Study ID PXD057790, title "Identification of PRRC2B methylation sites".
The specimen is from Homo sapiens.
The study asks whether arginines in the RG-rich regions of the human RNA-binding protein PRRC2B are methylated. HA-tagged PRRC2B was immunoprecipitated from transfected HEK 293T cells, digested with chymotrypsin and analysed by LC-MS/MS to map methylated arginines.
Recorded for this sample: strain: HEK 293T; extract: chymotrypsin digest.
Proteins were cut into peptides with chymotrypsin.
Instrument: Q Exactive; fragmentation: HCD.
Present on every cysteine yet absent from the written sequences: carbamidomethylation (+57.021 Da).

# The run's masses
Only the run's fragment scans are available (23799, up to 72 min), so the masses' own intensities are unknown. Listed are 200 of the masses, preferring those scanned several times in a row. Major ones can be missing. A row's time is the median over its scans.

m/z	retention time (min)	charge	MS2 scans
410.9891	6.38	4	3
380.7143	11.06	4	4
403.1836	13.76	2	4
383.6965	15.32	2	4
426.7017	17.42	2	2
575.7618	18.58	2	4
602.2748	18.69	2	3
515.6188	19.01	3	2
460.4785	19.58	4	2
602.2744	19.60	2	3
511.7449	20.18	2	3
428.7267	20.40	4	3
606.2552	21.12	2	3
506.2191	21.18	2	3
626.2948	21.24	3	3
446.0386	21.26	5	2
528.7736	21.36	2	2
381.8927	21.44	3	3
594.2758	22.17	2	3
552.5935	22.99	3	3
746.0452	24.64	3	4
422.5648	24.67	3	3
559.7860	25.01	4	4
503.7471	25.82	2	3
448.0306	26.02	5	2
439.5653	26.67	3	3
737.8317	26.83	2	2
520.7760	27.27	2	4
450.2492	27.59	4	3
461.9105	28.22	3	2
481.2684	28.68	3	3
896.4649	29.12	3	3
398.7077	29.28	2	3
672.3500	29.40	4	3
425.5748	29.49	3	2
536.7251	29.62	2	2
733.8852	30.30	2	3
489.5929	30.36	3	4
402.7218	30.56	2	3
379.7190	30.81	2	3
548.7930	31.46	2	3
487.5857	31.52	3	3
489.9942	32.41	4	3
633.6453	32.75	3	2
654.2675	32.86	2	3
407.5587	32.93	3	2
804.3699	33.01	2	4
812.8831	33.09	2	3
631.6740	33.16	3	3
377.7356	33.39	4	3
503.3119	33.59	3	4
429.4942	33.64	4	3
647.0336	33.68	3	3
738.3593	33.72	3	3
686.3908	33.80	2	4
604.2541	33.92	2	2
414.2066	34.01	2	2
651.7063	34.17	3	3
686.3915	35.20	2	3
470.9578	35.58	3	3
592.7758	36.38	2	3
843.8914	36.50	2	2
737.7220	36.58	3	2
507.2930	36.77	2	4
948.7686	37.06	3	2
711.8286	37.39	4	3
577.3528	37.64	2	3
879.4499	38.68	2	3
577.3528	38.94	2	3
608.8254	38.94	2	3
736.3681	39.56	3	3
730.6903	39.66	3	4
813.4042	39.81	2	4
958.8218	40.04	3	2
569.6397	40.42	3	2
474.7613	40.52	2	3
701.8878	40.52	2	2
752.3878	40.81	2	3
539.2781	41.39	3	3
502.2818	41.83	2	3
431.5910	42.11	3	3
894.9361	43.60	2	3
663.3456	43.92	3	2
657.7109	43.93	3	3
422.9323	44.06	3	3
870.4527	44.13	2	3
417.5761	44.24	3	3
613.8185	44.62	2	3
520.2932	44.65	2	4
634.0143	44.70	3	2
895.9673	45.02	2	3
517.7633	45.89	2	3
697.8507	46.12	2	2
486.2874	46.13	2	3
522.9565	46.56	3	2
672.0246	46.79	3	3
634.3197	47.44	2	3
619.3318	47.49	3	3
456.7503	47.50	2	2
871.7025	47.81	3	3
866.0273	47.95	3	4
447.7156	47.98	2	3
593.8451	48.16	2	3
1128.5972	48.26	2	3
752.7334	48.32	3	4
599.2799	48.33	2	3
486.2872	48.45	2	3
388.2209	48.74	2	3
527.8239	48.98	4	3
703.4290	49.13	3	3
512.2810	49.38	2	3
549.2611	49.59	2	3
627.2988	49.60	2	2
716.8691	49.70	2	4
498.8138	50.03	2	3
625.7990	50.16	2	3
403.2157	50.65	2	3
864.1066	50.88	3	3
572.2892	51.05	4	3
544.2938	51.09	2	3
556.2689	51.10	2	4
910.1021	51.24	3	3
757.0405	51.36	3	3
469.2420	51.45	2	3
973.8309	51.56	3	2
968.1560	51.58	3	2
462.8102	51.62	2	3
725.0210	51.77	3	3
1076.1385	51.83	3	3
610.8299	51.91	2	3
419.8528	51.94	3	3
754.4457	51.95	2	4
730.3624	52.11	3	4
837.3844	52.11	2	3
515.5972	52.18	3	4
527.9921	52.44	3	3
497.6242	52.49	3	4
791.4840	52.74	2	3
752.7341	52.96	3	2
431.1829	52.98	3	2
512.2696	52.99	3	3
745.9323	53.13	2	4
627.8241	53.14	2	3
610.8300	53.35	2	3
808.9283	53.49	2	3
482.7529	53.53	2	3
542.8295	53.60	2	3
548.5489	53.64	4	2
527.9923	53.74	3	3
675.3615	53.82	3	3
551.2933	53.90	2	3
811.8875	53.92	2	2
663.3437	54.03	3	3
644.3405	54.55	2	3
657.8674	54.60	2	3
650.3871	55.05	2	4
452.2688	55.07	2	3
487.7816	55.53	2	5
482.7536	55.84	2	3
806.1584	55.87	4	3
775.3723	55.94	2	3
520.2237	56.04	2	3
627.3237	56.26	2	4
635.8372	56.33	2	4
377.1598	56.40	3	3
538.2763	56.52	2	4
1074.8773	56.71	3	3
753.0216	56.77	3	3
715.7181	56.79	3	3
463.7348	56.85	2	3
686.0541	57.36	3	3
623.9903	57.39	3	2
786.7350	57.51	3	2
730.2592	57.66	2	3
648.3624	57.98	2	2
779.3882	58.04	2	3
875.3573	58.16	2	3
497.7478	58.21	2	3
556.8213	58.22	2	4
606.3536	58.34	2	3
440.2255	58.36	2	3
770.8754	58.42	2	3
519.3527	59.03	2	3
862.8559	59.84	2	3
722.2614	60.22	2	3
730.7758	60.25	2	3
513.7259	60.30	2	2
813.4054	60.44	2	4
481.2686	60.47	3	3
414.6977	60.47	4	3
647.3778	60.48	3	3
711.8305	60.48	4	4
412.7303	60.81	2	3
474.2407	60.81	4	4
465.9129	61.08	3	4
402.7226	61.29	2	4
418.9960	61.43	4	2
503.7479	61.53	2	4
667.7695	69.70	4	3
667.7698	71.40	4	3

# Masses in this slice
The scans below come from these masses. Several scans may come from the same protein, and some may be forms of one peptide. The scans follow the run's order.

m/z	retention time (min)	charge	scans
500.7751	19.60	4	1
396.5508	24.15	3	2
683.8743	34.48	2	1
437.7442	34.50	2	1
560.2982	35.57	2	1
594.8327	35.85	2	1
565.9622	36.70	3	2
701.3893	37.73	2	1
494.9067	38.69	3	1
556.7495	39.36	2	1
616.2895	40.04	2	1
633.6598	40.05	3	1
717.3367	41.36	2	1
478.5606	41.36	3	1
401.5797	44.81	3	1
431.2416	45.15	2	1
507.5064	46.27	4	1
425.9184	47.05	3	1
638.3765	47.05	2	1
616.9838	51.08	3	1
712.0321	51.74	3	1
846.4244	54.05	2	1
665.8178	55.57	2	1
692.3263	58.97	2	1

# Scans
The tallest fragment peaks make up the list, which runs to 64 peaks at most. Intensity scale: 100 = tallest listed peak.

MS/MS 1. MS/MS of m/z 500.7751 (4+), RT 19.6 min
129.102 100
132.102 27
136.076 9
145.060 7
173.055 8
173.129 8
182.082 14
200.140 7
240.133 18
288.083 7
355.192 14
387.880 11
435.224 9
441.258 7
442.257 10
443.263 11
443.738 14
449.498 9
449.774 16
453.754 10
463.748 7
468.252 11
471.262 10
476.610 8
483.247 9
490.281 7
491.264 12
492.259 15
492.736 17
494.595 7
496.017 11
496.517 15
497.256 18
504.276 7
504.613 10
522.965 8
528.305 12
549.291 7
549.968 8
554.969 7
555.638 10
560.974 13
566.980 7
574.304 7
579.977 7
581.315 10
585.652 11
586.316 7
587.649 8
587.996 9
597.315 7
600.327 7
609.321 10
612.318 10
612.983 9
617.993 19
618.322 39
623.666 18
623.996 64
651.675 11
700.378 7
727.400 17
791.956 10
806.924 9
What it could be:
  KEKAKEALGKAKDANN[+0.9840]GNL 50%
  KEKAKEALGKAKDANNGN[+0.9840]L 10%
The peaks do not settle the modification site.
Protein: Lupus La protein (SSB, P05455), if the peptide is right
Peak labels under the best match:
132.102	y1
240.133	b2-H2O
623.666	b18+++
449.774	b8++
496.517	precursor-NH3++++
528.305	b15+++
585.652	b17+++
791.956	b15++
490.281	b14+++
441.258	b8-NH3++

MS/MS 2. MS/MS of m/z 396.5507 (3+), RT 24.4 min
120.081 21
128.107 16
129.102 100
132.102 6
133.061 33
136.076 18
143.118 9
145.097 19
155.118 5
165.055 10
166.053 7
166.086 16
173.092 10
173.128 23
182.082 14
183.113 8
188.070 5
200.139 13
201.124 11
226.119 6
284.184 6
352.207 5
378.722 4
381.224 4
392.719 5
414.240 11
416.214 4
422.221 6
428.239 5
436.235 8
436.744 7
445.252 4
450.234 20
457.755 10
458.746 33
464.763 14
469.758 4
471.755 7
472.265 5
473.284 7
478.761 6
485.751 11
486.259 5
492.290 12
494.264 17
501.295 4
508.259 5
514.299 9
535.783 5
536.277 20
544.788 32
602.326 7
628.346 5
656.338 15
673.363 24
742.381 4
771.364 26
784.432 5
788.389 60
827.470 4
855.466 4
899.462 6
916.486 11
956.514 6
What it could be:
  VTAKDAERAIN 99%
Protein: ELAV-like protein 1 (ELAVL1, Q15717)
Peak labels:
788.389	y7
133.061	y1
458.746	y8++
544.788	y10++
771.364	y7-NH3
673.363	y6
173.128	a2
450.234	y8-NH3++
536.277	y10-NH3++
145.097	int(TA-CO)
494.264	y9++
656.338	y6-NH3
200.139	int(AK)
201.124	b2
485.751	y9-NH3++
916.486	y8
173.092	int(TA)
183.113	b2-H2O
436.235	b8++
471.755	b9++
473.284	y4
602.326	y5
899.462	y8-NH3
535.783	y10-H2O++
416.214	int(TAKD)

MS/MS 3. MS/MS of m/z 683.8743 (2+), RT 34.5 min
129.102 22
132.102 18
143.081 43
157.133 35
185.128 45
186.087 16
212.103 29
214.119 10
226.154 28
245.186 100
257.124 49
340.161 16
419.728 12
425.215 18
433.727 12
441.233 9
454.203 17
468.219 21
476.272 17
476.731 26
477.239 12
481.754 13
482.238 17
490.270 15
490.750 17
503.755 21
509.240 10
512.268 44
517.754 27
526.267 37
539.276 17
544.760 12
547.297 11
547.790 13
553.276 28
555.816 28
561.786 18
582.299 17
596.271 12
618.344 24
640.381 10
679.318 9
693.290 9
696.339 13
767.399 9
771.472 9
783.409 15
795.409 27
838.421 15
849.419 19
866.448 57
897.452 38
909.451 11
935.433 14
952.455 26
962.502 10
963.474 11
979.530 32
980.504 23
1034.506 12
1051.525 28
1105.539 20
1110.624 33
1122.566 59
What it could be:
  AANPNQNKNVALL 99%
Protein: ELAV-like protein 1 (ELAVL1, Q15717)
Peak labels:
245.186	y2
1122.566	b11
257.124	b3
185.128	int(AL)
143.081	b2
526.267	b10++
157.133	int(AL-CO)
1110.624	y10
212.103	int(NP)
553.276	b11-NH3++
555.816	y10++
1051.525	b10
517.754	b10-NH3++
476.731	b9++
952.455	b9
468.219	b5
1105.539	b11-NH3
561.786	b11++
132.102	y1
454.203	int(NPNQ)
582.299	int(PNQNK)
340.161	int(PNQ)
186.087	int(AN)
838.421	b8
935.433	b9-NH3
696.339	int(PNQNKN)
1034.506	b10-NH3
547.297	y10-NH3++
214.119	int(NV)
693.290	b7-NH3
771.472	y7

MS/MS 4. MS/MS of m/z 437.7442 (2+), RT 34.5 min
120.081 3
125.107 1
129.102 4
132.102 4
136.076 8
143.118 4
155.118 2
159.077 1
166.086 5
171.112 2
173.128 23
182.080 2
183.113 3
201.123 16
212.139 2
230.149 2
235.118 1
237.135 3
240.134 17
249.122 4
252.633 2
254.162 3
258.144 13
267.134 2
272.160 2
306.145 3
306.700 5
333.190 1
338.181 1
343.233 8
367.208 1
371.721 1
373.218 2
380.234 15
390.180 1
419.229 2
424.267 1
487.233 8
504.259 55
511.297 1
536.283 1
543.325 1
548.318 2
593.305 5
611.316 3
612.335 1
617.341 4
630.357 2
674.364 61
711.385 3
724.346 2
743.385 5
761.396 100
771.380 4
What it could be:
  ISGLPRTM 99%
Protein: ELAV-like protein 1 (ELAVL1, Q15717)
Peak labels:
761.396	y7
674.364	y6
504.259	y4
173.128	a2
240.134	b3-H2O
201.123	b2
258.144	b3
487.233	y4-NH3
743.385	y7-H2O
617.341	y5
143.118	int(GL-CO)
183.113	b2-H2O
254.162	int(PR)
171.112	int(GL)
230.149	a3
252.633	y4++
390.180	y3-NH3
424.267	int(GLPR)

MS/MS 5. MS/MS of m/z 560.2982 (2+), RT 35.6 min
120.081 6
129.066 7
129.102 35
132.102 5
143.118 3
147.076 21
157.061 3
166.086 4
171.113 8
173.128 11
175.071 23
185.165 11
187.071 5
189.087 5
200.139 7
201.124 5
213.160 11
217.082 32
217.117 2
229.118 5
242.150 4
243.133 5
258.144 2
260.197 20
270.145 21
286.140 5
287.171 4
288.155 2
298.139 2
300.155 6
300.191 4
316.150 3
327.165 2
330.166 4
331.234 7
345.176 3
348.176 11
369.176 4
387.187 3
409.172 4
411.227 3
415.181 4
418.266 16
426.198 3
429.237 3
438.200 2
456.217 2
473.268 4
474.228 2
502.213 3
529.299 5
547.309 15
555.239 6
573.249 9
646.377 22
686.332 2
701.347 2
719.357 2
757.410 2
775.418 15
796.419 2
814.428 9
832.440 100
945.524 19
What it could be:
  SSIGEVESAKL 99%
Protein: ELAV-like protein 1 (ELAVL1, Q15717)
Peak labels:
832.440	y8
217.082	int(ES)
175.071	b2
646.377	y6
270.145	b3-H2O
147.076	a2
260.197	y2
945.524	y9
418.266	y4
775.418	y7
547.309	y5
173.128	int(SI-CO)
814.428	y8-H2O
171.113	int(IG)
200.139	int(AK)
331.234	y3
300.155	int(IGE)
229.118	int(EV)
201.124	int(SI)
286.140	int(GEV)
187.071	int(GE)
189.087	int(ES-CO)
132.102	y1
529.299	y5-H2O
287.171	int(SAK)
473.268	y9++
415.181	int(GEVE)
345.176	b4
157.061	b2-H2O
387.187	int(SIGE)
316.150	int(VES)
143.118	int(IG-CO)
288.155	b3
757.410	y7-H2O
258.144	int(SIG)
298.139	int(VES-H2O)
327.165	b4-H2O

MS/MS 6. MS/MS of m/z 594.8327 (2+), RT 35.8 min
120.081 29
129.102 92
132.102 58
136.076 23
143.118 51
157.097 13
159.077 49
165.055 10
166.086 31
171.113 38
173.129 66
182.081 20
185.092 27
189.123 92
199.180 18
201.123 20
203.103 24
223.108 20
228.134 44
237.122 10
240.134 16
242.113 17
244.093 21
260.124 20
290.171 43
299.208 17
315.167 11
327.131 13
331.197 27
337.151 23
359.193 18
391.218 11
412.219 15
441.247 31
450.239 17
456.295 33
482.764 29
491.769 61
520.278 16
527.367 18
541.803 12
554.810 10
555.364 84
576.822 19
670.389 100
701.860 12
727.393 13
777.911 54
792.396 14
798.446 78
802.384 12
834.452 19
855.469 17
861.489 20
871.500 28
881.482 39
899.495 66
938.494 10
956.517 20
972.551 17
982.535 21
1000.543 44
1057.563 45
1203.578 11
What it could be:
  SRVLVDQTTGL 99%
Protein: ELAV-like protein 1 (ELAVL1, Q15717)
Peak labels:
670.389	b6
189.123	y2
555.364	b5
798.446	b7
899.495	b8
491.769	b9-H2O++
132.102	y1
159.077	int(TG)
1057.563	b10
1000.543	b9
290.171	y3
881.482	b8-H2O
171.113	y2-H2O
456.295	b4
441.247	b8-H2O++
871.500	a8
185.092	int(TT-H2O)
203.103	int(TT)
982.535	b9-H2O
244.093	int(DQ)
260.124	int(TTG)
527.367	a5
242.113	int(TTG-H2O)
972.551	a9
520.278	b10-H2O++
391.218	y4

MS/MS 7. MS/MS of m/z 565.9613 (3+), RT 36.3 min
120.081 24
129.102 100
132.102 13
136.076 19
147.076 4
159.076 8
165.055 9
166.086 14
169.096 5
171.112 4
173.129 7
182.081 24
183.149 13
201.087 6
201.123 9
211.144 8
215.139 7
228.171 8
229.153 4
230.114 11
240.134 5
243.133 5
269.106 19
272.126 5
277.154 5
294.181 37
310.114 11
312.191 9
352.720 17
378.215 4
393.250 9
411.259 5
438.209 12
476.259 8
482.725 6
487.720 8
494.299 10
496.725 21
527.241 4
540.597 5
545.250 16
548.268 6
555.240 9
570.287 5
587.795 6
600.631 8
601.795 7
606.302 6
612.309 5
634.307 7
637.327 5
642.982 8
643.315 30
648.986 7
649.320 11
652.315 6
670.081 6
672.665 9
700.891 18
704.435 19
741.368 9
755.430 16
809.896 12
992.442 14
What it could be:
  N[+0.9840]GHKPPGSSEPITVKF 95%
Protein: ELAV-like protein 1 (ELAVL1, Q15717)
Peak labels:
294.181	y2
643.315	b13-H2O++
120.081	imm F
496.725	b10++
704.435	y6
352.720	y6++
545.250	b11++
992.442	b10
166.086	y1
438.209	b4
310.114	b3
494.299	y4
312.191	int(PIT)
555.240	int(PPGSSE)
393.250	y3
487.720	b10-H2O++
601.795	b12++
652.315	b13++
411.259	int(PITV)
277.154	y2-NH3

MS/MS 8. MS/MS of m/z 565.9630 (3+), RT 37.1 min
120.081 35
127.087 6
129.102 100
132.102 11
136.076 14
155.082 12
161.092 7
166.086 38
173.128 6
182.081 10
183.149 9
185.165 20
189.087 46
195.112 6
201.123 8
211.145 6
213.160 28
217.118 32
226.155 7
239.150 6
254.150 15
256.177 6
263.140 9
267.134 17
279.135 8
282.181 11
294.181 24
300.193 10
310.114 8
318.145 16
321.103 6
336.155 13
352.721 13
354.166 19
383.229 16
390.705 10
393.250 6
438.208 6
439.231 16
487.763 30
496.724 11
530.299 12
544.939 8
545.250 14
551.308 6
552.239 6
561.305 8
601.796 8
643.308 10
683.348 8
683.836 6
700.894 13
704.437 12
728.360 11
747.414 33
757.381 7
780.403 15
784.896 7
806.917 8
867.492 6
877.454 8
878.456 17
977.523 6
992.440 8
Same precursor as scan 7. Recurring here: scan 7's b10++, b11++, b12++, y1, y2, y3, y6 and y6++.
What it could be:
  N[+0.9840]GHKPPGSSEPITVKF 95%
Protein: ELAV-like protein 1 (ELAVL1, Q15717)
Peak labels:
166.086	y1
120.081	imm F
294.181	y2
545.250	b11++
352.721	y6++
704.437	y6
496.724	b10++
643.308	b13-H2O++
310.114	b3
992.440	b10
601.796	b12++
757.381	b15-NH3++
438.208	b4
393.250	y3

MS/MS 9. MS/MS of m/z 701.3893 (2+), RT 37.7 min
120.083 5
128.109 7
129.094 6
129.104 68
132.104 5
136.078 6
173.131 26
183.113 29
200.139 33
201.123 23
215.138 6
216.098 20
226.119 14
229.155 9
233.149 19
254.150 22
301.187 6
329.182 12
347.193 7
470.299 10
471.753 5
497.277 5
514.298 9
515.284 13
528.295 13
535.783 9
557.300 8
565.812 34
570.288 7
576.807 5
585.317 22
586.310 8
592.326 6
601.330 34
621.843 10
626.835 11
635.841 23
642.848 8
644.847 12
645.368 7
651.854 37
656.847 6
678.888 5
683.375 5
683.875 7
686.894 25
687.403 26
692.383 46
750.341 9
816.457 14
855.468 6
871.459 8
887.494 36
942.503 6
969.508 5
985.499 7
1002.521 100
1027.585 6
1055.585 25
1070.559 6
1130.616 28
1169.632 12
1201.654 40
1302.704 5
Against scan 2, the neutral mass is about 214.13 Da heavier. Recurring here: scan 2's b2 and b9++. Moved by the same mass: that scan's y1 to 347.193 (y3 here), y5 to 816.457 (y7 here), y6 to 887.494 (y8 here), y7 to 1002.521 (y9 here), y8 to 1130.616 (y10 here).
What it could be:
  VTAKDAERAINTL 99%
Protein: ELAV-like protein 1 (ELAVL1, Q15717)
Peak labels:
1002.521	y9
692.383	precursor-H2O++
1201.654	y11
651.854	y12++
887.494	y8
601.330	y11++
565.812	y10++
200.139	int(AK)
183.113	b2-H2O
1130.616	y10
173.131	a2
1055.585	b10
201.123	b2
635.841	b12++
254.150	b3-H2O
585.317	b11++
216.098	int(NT)
233.149	y2
816.457	y7
528.295	b10++
515.284	b5
329.182	y3-H2O
1169.632	b11
626.835	b12-H2O++
871.459	b8
557.300	y10-NH3++
642.848	y12-H2O++
985.499	y9-NH3
347.193	y3
301.187	int(TAK)
1027.585	a10
592.326	y11-H2O++
942.503	b9
215.138	y2-H2O
576.807	b11-NH3++
471.753	b9++
132.104	y1
1302.704	y12
497.277	b5-H2O

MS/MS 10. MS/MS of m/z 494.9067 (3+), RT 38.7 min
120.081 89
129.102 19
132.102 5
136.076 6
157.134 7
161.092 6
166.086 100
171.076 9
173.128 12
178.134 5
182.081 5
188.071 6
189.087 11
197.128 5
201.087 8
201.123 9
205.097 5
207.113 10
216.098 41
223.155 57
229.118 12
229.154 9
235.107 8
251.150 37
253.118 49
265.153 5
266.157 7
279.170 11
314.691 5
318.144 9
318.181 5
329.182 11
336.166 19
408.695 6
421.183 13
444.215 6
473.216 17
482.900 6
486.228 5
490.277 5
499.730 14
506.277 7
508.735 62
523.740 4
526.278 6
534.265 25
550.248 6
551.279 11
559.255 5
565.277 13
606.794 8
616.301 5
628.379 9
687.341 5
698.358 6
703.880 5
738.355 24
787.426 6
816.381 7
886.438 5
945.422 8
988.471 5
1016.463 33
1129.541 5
What it could be:
  DKRSEAEEAITSF 99%
Protein: ELAV-like protein 1 (ELAVL1, Q15717)
Peak labels:
166.086	y1
120.081	imm F
508.735	b9++
253.118	y2
1016.463	b9
473.216	b8++
499.730	b9-H2O++
565.277	b10++
189.087	int(TS)
171.076	int(TS-H2O)
606.794	b11-H2O++
945.422	b8
201.087	int(EA)
235.107	y2-H2O
816.381	b7
408.695	b7++
161.092	int(TS-CO)
687.341	b6
1129.541	b10
988.471	a9
616.301	b5

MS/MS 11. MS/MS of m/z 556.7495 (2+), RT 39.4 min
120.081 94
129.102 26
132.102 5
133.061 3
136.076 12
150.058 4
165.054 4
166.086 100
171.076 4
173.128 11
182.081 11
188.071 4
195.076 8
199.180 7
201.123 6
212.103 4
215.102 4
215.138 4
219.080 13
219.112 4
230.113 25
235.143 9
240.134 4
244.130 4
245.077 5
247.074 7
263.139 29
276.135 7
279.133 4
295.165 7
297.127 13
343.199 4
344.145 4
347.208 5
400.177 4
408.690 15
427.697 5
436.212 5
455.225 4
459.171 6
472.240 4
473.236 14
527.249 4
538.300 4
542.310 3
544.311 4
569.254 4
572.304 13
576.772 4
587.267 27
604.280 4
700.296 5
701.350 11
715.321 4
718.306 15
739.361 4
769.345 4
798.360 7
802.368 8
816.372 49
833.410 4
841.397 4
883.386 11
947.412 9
What it could be:
  TQKDVEDMF 99%
Protein: ELAV-like protein 1 (ELAVL1, Q15717)
Peak labels:
166.086	y1
120.081	imm F
816.372	b7
230.113	b2
408.690	b7++
473.236	b4
297.127	y2
219.080	int(DM-CO)
572.304	b5
883.386	y7
701.350	b6
947.412	b8
247.074	int(DM)
798.360	b7-H2O
459.171	int(DVED)
245.077	int(ED)
472.240	int(KDVE)
400.177	b7-NH3++
455.225	b4-H2O
212.103	b2-H2O
343.199	int(KDV)
244.130	int(KD)
344.145	int(DVE)
544.311	a5
215.102	int(DV)

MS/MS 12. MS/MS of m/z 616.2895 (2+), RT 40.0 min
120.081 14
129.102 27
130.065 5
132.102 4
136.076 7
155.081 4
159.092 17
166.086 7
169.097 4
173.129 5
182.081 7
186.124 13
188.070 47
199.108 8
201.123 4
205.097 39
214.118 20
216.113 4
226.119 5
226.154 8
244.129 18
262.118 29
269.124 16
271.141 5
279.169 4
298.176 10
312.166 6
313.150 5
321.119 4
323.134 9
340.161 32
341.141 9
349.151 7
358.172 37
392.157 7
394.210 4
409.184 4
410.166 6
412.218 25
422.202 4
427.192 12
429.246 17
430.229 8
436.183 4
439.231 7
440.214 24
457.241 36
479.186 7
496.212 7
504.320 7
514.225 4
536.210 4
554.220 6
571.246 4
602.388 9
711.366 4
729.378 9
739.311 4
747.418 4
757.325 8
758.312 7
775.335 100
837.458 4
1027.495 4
What it could be:
  SGVNVPGNASSGW 99%
Protein: ELAV-like protein 1 (ELAVL1, Q15717)
Peak labels:
775.335	y8
205.097	y1
358.172	b4
457.241	b5
340.161	b4-H2O
262.118	y2
440.214	b5-NH3
214.118	int(VN)
244.129	b3
159.092	imm W
429.246	a5
269.124	int(PGN)
186.124	int(VN-CO)
427.192	int(PGNAS)
757.325	y8-H2O
758.312	y8-NH3
349.151	y3
439.231	b5-H2O
226.119	b3-H2O
271.141	int(GVN)
514.225	int(PGNASS)
155.081	int(PG)
436.183	y4

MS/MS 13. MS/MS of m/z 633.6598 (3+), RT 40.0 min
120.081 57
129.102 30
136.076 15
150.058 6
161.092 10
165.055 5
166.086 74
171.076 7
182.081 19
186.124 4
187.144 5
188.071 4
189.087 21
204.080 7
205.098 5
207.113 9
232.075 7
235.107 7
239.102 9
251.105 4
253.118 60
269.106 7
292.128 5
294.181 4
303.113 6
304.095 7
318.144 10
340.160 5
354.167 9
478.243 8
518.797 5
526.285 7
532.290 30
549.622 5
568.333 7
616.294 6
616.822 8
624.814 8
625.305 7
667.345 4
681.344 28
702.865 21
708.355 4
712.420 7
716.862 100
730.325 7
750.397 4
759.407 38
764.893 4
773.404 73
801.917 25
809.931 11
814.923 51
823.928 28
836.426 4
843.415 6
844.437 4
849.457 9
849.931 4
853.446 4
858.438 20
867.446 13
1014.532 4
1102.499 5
Against scan 10, the neutral mass is about 416.26 Da heavier. The peaks in common include scan 10's y1 and y2. Shifted by that mass, divided by the ion's charge: that scan's b7++ to 616.822 (b10++ here), b8++ to 681.344 (b11++ here), b9++ to 716.862 (b12++ here), b10++ to 773.404 (b13++ here).
What it could be:
  IRFDKRSEAEEAITSF 90%
Protein: ELAV-like protein 1 (ELAVL1, Q15717)
Peak labels:
716.862	b12++
166.086	y1
773.404	b13++
253.118	y2
120.081	imm F
814.923	b14-H2O++
532.290	b4
681.344	b11++
823.928	b14++
189.087	int(TS)
858.438	b15-H2O++
867.446	b15++
161.092	int(TS-CO)
354.167	y3
616.822	b10++
171.076	int(TS-H2O)
235.107	y2-H2O
708.355	b12-NH3++
764.893	b13-NH3++

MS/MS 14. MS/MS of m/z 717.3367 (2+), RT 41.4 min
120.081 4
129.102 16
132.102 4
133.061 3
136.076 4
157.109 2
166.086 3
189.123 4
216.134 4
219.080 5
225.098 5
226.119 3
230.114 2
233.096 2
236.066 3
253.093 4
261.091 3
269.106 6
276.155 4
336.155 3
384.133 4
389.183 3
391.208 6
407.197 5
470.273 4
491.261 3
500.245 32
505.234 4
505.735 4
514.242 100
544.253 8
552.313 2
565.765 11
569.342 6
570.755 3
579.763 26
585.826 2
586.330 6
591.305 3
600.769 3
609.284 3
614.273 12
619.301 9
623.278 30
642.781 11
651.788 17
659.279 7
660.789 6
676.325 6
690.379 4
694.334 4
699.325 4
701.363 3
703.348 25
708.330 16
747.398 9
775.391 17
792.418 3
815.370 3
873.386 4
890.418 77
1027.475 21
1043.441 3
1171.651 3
What it could be:
  RFSPMGVDHMSGL 99%
Protein: ELAV-like protein 1 (ELAVL1, Q15717)
Peak labels:
514.242	b9++
890.418	b8
623.278	b11++
579.763	b10++
1027.475	b9
651.788	b12++
775.391	b7
708.330	precursor-H2O++
614.273	b11-H2O++
642.781	b12-H2O++
619.301	b5
747.398	a7
544.253	y5
659.279	y6
391.208	b3
269.106	int(HM)
676.325	b6
407.197	y4
219.080	int(MS)
225.098	int(DH-CO)
132.102	y1
120.081	imm F
253.093	int(DH)
189.123	y2
505.735	b9-H2O++ 13C
505.234	b9-H2O++
873.386	b8-NH3
276.155	y3
384.133	int(DHM)
815.370	y8
389.183	y4-H2O
570.755	b10-H2O++
591.305	a5

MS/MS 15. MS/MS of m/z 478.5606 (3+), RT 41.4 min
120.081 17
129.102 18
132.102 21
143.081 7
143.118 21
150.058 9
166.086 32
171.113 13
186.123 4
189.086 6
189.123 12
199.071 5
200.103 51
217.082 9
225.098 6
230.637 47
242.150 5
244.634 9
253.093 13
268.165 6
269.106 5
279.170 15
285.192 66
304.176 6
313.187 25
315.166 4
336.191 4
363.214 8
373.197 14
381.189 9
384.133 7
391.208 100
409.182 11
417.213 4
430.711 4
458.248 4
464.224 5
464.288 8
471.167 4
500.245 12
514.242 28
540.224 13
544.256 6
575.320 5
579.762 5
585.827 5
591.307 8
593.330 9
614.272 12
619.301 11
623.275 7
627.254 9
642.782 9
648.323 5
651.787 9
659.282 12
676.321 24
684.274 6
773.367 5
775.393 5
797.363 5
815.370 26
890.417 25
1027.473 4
The same neutral mass as scan 14, at another charge and at about the same time. The peaks in common include scan 14's b10++, b11++, b12++, y1, y2, y5, y6 and y8.
What it could be:
  RFSPMGVDHMSGL 99%
Protein: ELAV-like protein 1 (ELAVL1, Q15717)
Peak labels:
391.208	b3
514.242	b9++
815.370	y8
890.417	b8
676.321	b6
132.102	y1
120.081	imm F
373.197	b3-H2O
171.113	y2-H2O
253.093	int(DH)
659.282	y6
189.123	y2
614.272	b11-H2O++
619.301	b5
409.182	int(GVDH)
244.634	b4++
651.787	b12++
642.782	b12-H2O++
591.307	a5
363.214	a3
384.133	int(DHM)
623.275	b11++
544.256	y5
304.176	b2
225.098	int(DH-CO)
775.393	b7
269.106	int(HM)
797.363	y8-H2O
579.762	b10++
648.323	a6
1027.473	b9
471.167	int(DHMS)

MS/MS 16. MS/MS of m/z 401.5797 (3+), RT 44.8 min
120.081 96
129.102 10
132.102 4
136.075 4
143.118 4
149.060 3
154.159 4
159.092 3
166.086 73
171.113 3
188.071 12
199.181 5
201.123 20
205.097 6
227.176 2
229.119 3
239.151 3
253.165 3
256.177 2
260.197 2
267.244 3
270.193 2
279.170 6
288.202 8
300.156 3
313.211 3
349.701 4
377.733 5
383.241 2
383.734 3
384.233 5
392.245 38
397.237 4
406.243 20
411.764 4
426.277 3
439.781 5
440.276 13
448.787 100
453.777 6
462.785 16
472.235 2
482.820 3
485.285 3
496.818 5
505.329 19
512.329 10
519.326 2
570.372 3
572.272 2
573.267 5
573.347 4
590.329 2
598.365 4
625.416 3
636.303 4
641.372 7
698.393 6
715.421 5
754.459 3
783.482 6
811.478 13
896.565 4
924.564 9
What it could be:
  VRGAKEGIILF 99%
Protein: Lupus La protein (SSB, P05455)
Peak labels:
120.081	b2-NH3++
166.086	y1
406.243	b8++
462.785	b9++
811.478	b8
512.329	b5
924.564	b9
641.372	b6
279.170	y2
453.777	b9-H2O++
783.482	a8
698.393	b7
199.181	int(II-CO)
384.233	b4
349.701	b7++
397.237	b8-H2O++
143.118	int(GI-CO)
896.565	a9
239.151	b2-NH3
171.113	int(GI)
300.156	int(EGI)
256.177	b2
227.176	int(II)
519.326	b10++

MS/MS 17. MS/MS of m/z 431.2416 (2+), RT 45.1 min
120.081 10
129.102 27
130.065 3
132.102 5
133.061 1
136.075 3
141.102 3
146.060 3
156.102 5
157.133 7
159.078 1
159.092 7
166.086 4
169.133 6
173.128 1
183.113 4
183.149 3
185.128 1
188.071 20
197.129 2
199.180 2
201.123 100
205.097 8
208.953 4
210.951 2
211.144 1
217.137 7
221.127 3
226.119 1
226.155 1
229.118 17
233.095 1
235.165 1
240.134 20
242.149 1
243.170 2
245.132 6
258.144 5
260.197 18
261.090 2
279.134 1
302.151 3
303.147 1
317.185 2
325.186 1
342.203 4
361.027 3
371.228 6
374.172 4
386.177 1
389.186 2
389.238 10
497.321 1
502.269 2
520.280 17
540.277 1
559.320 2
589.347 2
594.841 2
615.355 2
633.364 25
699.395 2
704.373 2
What it could be:
  DILMEKL 85%
Protein: General transcription factor 3C polypeptide 1 (GTF3C1, Q12789) (or a close relative)
Peak labels:
201.123	a2
633.364	y5
240.134	int(EK-H2O)
260.197	y2
229.118	b2
520.280	y4
389.238	y3
217.137	int(LM-CO)
245.132	int(LM)
371.228	y3-H2O
258.144	int(EK)
132.102	y1
374.172	int(LME)
342.203	b3
502.269	y4-H2O
317.185	y5++
261.090	int(ME)
243.170	y2-NH3
389.186	int(MEK)
615.355	y5-H2O
233.095	int(ME-CO)

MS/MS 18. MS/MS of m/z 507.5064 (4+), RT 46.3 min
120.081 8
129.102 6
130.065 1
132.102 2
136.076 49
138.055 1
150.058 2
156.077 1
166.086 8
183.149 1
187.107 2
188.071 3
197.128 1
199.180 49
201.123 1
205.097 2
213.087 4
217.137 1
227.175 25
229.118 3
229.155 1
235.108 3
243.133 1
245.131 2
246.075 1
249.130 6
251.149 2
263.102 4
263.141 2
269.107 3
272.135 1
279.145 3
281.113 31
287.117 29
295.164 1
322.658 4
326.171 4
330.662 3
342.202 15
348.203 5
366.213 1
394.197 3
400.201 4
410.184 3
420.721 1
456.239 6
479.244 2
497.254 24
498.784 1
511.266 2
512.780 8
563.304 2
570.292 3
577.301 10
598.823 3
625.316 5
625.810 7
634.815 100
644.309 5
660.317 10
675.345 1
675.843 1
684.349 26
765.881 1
What it could be:
  ESRRDPVALEDVYPIHM 99%
Protein: General transcription factor 3C polypeptide 1 (GTF3C1, Q12789)
Peak labels:
634.815	b11++
136.076	imm Y
287.117	y2
684.349	b12++
497.254	y4
577.301	b10++
660.317	y5
512.780	b9++
625.810	b11-H2O++
249.130	y4++
456.239	b8++
348.203	int(PIH)
644.309	b5
625.316	int(PVALED)
322.658	b5++
213.087	int(DP)
400.201	y3
269.107	y2-H2O
330.662	y5++
251.149	int(IH)
511.266	int(YPIH)
263.141	int(VY)
479.244	y4-H2O
150.058	y1
272.135	int(RD)
675.843	b12-H2O++ 13C
420.721	b7++
675.345	b12-H2O++
197.128	int(PV)
765.881	b13++
243.133	int(LE)

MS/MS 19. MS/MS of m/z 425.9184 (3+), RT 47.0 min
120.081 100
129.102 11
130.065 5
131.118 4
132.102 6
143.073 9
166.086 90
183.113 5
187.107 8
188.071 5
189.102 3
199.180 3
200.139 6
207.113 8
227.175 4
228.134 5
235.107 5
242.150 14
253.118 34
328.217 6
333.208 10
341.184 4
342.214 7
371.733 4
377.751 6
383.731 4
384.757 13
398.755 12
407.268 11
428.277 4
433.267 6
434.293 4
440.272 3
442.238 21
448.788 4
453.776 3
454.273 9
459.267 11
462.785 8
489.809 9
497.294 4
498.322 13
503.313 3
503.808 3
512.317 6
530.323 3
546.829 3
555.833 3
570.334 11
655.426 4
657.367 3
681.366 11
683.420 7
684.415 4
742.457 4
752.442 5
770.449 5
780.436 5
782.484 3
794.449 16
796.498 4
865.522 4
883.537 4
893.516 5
What it could be:
  RLGDKILQVSF 99%
Protein: ELAV-like protein 1 (ELAVL1, Q15717)
Peak labels:
120.081	imm F
166.086	y1
253.118	y2
442.238	b4
242.150	int(LQ)
398.755	b7++
570.334	b5
333.208	b6-H2O++
454.273	b8-NH3++
187.107	int(VS)
462.785	b8++
683.420	b6
342.214	b6++
200.139	int(QV-CO)
512.317	b9++
235.107	y2-H2O
228.134	int(QV)
796.498	b7
227.175	int(IL)
655.426	a6
199.180	int(IL-CO)
503.808	b9-NH3++
453.776	b8-H2O++
503.313	b9-H2O++
555.833	b10++
546.829	b10-H2O++

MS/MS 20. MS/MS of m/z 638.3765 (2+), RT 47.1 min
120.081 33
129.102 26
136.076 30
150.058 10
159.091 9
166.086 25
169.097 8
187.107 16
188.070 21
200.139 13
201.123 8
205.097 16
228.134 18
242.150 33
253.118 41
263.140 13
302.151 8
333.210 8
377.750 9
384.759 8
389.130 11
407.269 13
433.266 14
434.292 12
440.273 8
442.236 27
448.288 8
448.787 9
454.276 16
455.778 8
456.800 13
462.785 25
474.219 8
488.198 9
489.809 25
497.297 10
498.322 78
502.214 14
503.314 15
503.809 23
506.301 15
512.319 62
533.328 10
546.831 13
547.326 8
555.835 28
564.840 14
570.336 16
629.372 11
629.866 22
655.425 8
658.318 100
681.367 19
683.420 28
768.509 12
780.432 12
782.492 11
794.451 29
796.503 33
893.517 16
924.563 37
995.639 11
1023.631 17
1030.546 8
Same neutral mass as scan 19, at another charge and at about the same time. The peaks in common include that scan's b5, b6, b7, b8++, b9++, b10++, y1 and y2.
What it could be:
  RLGDKILQVSF 99%
Protein: ELAV-like protein 1 (ELAVL1, Q15717)
Peak labels:
512.319	b9++
253.118	y2
924.563	b8
120.081	imm F
796.503	b7
683.420	b6
555.835	b10++
442.236	b4
166.086	y1
462.785	b8++
503.809	b9-NH3++
629.866	precursor-NH3++
1023.631	b9
570.336	b5
454.276	b8-NH3++
503.314	b9-H2O++
546.831	b10-H2O++
768.509	a7
629.372	precursor-H2O++
995.639	a9
655.425	a6
547.326	b10-NH3++
333.210	b6-H2O++

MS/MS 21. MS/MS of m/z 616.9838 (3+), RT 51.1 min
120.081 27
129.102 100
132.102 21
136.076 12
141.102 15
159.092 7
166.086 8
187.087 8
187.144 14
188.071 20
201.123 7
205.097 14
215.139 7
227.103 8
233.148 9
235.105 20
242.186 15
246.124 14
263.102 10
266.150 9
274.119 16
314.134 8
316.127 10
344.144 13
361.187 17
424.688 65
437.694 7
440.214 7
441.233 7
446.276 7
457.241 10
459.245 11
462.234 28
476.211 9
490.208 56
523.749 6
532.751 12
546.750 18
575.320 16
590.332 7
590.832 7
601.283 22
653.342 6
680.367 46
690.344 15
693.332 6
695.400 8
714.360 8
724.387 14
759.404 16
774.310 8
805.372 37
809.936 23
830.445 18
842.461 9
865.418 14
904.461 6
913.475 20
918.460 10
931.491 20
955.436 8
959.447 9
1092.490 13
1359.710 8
What it could be:
  IKGFPTDATLDDIKEW 99%
Protein: Lupus La protein (SSB, P05455)
Peak labels:
805.372	y6
462.234	y3
120.081	imm F
931.491	b9
913.475	b9-H2O
830.445	b8
575.320	y4
759.404	b7
242.186	b2
690.344	y5
141.102	b3-H2O++
205.097	y1
344.144	int(LDD)
918.460	y7
316.127	y2-H2O
457.241	b9-H2O++
187.087	y1-H2O
314.134	int(PTD)
159.092	imm W
446.276	b4
693.332	y12-H2O++

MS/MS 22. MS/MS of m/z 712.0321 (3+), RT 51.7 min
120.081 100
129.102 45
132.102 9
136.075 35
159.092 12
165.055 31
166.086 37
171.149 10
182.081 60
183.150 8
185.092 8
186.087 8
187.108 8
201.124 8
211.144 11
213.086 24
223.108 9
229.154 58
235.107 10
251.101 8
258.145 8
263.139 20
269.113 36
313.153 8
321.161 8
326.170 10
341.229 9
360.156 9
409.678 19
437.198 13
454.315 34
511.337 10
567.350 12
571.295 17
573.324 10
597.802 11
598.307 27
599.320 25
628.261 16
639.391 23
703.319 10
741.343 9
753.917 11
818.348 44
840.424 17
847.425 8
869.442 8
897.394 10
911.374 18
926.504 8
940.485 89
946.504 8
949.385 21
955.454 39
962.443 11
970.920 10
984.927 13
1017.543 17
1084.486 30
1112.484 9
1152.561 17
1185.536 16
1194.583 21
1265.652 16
What it could be:
  RALIGQEGDPDLKLPDFSY 99%
Protein: General transcription factor 3C polypeptide 1 (GTF3C1, Q12789)
Peak labels:
120.081	imm F
940.485	b9
182.081	y1
269.113	y2
136.075	imm Y
454.315	b4
639.391	b6
1152.561	b11
1265.652	b12
628.261	y5
567.350	int(PDLKL)
597.802	y10++
753.917	b14++
326.170	int(PDL)
511.337	b5
360.156	int(PDF)
341.229	b3
741.343	y6
251.101	y2-H2O
869.442	y7
Likely interfering peptide: VGRCTEDMTEDELREFF [z=3] - y1 166.086, y2 313.153, b6 703.319, b7 818.348, y6 840.424, b8 949.385, y7 955.454, y9 1185.536

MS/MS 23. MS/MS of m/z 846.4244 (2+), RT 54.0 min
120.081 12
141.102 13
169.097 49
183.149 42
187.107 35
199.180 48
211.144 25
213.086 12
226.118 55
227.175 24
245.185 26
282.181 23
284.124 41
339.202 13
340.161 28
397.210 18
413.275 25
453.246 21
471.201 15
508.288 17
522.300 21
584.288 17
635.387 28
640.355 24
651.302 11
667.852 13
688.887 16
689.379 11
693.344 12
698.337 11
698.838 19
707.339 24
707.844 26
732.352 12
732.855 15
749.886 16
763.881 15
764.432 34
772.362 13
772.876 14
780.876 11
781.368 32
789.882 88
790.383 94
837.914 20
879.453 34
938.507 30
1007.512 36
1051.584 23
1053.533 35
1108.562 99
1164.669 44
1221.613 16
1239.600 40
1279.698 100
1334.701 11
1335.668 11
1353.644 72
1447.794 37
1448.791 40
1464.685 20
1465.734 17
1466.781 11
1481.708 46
What it could be:
  LPQNMTQDELRSLF 99%
Protein: ELAV-like protein 1 (ELAVL1, Q15717)
Peak labels:
1108.562	y9
790.383	y13++ 13C
789.882	y13++
1353.644	y11
226.118	int(PQ)
1481.708	y12
183.149	a2
1239.600	y10
1007.512	y8
879.453	y7
764.432	y6
781.368	y13-NH3++
340.161	int(PQN)
635.387	y5
707.844	b12++ 13C
211.144	b2
707.339	b12++
522.300	y4
453.246	b4
1464.685	y12-NH3
837.914	precursor-NH3++
698.838	b12-NH3++
584.288	b5
763.881	b13++
471.201	int(PQNM)
732.855	y12-H2O++ 13C
339.202	b3
120.081	imm F
732.352	y12-H2O++
698.337	b12-H2O++
780.876	y13-H2O++

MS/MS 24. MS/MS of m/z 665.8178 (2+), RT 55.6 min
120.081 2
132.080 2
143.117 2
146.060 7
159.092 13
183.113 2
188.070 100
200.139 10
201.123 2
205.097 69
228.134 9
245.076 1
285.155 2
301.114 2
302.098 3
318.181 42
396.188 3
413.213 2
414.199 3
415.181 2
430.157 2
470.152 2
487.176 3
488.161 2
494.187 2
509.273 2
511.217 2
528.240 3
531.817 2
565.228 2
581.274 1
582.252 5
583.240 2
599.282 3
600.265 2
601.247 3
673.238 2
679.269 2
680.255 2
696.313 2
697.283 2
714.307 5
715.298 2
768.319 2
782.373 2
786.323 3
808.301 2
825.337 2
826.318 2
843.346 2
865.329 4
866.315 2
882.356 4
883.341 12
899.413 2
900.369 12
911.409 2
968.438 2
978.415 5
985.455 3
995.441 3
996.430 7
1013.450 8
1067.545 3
What it could be:
  NLGQDADEGILW 99%
Protein: ELAV-like protein 1 (ELAVL1, Q15717)
Peak labels:
205.097	y1
318.181	y2
159.092	imm W
900.369	b9
883.341	b9-NH3
200.139	a2
228.134	b2
1013.450	b10
996.430	b10-NH3
582.252	b6-NH3
714.307	b7
882.356	b9-H2O
302.098	int(DAD)
995.441	b10-H2O
528.240	b5
985.455	a10
414.199	int(LGQD)
396.188	b4-NH3
599.282	b6
285.155	b3
415.181	int(DEGI)
413.213	b4
826.318	b8-NH3
697.283	b7-NH3
301.114	int(GQD)
825.337	b8-H2O
843.346	b8
430.157	int(QDAD)
511.217	b5-NH3
245.076	int(DE)

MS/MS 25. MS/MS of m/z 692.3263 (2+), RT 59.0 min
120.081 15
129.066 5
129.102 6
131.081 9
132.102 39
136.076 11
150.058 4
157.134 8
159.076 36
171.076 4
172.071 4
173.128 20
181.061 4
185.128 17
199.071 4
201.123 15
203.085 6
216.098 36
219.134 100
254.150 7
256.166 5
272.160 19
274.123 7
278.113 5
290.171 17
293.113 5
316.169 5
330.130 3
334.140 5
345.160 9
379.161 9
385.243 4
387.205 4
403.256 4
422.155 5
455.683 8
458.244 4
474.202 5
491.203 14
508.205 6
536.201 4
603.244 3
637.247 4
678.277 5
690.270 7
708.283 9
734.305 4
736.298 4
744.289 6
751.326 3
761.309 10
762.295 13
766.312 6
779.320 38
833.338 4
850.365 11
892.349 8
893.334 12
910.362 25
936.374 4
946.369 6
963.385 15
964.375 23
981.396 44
What it could be:
  TNYEEAAMAIASL 99%
Protein: ELAV-like protein 1 (ELAVL1, Q15717)
Peak labels:
219.134	y2
981.396	b9
132.102	y1
779.320	b7
216.098	b2
159.076	int(AS)
910.362	b8
964.375	b9-NH3
272.160	y3-H2O
290.171	y3
185.128	int(AI)
201.123	y2-H2O
963.385	b9-H2O
762.295	b7-NH3
893.334	b8-NH3
136.076	imm Y
761.309	b7-H2O
708.283	b6
131.081	int(AS-CO)
379.161	b3
345.160	int(AAMA)
157.134	int(AI-CO)
892.349	b8-H2O
274.123	int(AAM)
690.270	b6-H2O
508.205	b4
203.085	int(AM)
293.113	int(YE)
422.155	int(YEE)
316.169	int(MAI)
256.166	int(AIA)
278.113	int(NY)
403.256	y4
387.205	int(AMAI)
385.243	y4-H2O
536.201	int(NYEE)
637.247	b5
199.071	b2-NH3
751.326	a7
330.130	int(EEA)

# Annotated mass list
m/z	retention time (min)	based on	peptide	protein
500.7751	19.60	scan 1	KEKAKEALGKAKDANN[+0.9840]GNL (only a guess)	SSB, if the peptide is right
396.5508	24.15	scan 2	VTAKDAERAIN	ELAVL1
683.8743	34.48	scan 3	AANPNQNKNVALL	ELAVL1
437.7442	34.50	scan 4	ISGLPRTM	ELAVL1
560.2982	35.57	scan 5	SSIGEVESAKL	ELAVL1
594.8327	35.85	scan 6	SRVLVDQTTGL	ELAVL1
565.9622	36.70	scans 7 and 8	N[+0.9840]GHKPPGSSEPITVKF	ELAVL1
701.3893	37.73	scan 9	VTAKDAERAINTL	ELAVL1
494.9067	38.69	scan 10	DKRSEAEEAITSF	ELAVL1
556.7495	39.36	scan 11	TQKDVEDMF	ELAVL1
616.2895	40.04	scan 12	SGVNVPGNASSGW	ELAVL1
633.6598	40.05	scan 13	IRFDKRSEAEEAITSF	ELAVL1
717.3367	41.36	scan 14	RFSPMGVDHMSGL	ELAVL1
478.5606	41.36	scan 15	RFSPMGVDHMSGL	ELAVL1
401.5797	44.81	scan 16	VRGAKEGIILF	SSB
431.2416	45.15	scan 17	DILMEKL	GTF3C1 (or a close relative)
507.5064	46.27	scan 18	ESRRDPVALEDVYPIHM	GTF3C1
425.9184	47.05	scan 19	RLGDKILQVSF	ELAVL1
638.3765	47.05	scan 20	RLGDKILQVSF	ELAVL1
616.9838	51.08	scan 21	IKGFPTDATLDDIKEW	SSB
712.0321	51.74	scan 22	RALIGQEGDPDLKLPDFSY	GTF3C1
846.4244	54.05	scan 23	LPQNMTQDELRSLF	ELAVL1
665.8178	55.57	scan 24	NLGQDADEGILW	ELAVL1
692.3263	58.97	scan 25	TNYEEAAMAIASL	ELAVL1

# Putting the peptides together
- Scans 2, 3, 4, 5, 6, 7, 8, 9, 10, 11, 12, 13, 14, 15, 19, 20, 23, 24 and 25: 16 peptides of ELAV-like protein 1 (ELAVL1, Q15717). These scans cover residues 27-51, 69-81, 110-126, 135-145, 152-196, 219-244, 250-261, 293-305 and 309-319 of its 326 residues.
- Scans 16 and 21: 2 peptides of Lupus La protein (SSB, P05455). These scans cover residues 115-130 and 265-275 of its 408 residues. Scan 1 may belong here too.
- Scans 17, 18 and 22: 3 peptides of General transcription factor 3C polypeptide 1 (GTF3C1, Q12789). These scans cover residues 86-102, 160-178 and 256-262 of its 2109 residues. 1 of the peptides could also come from a close relative.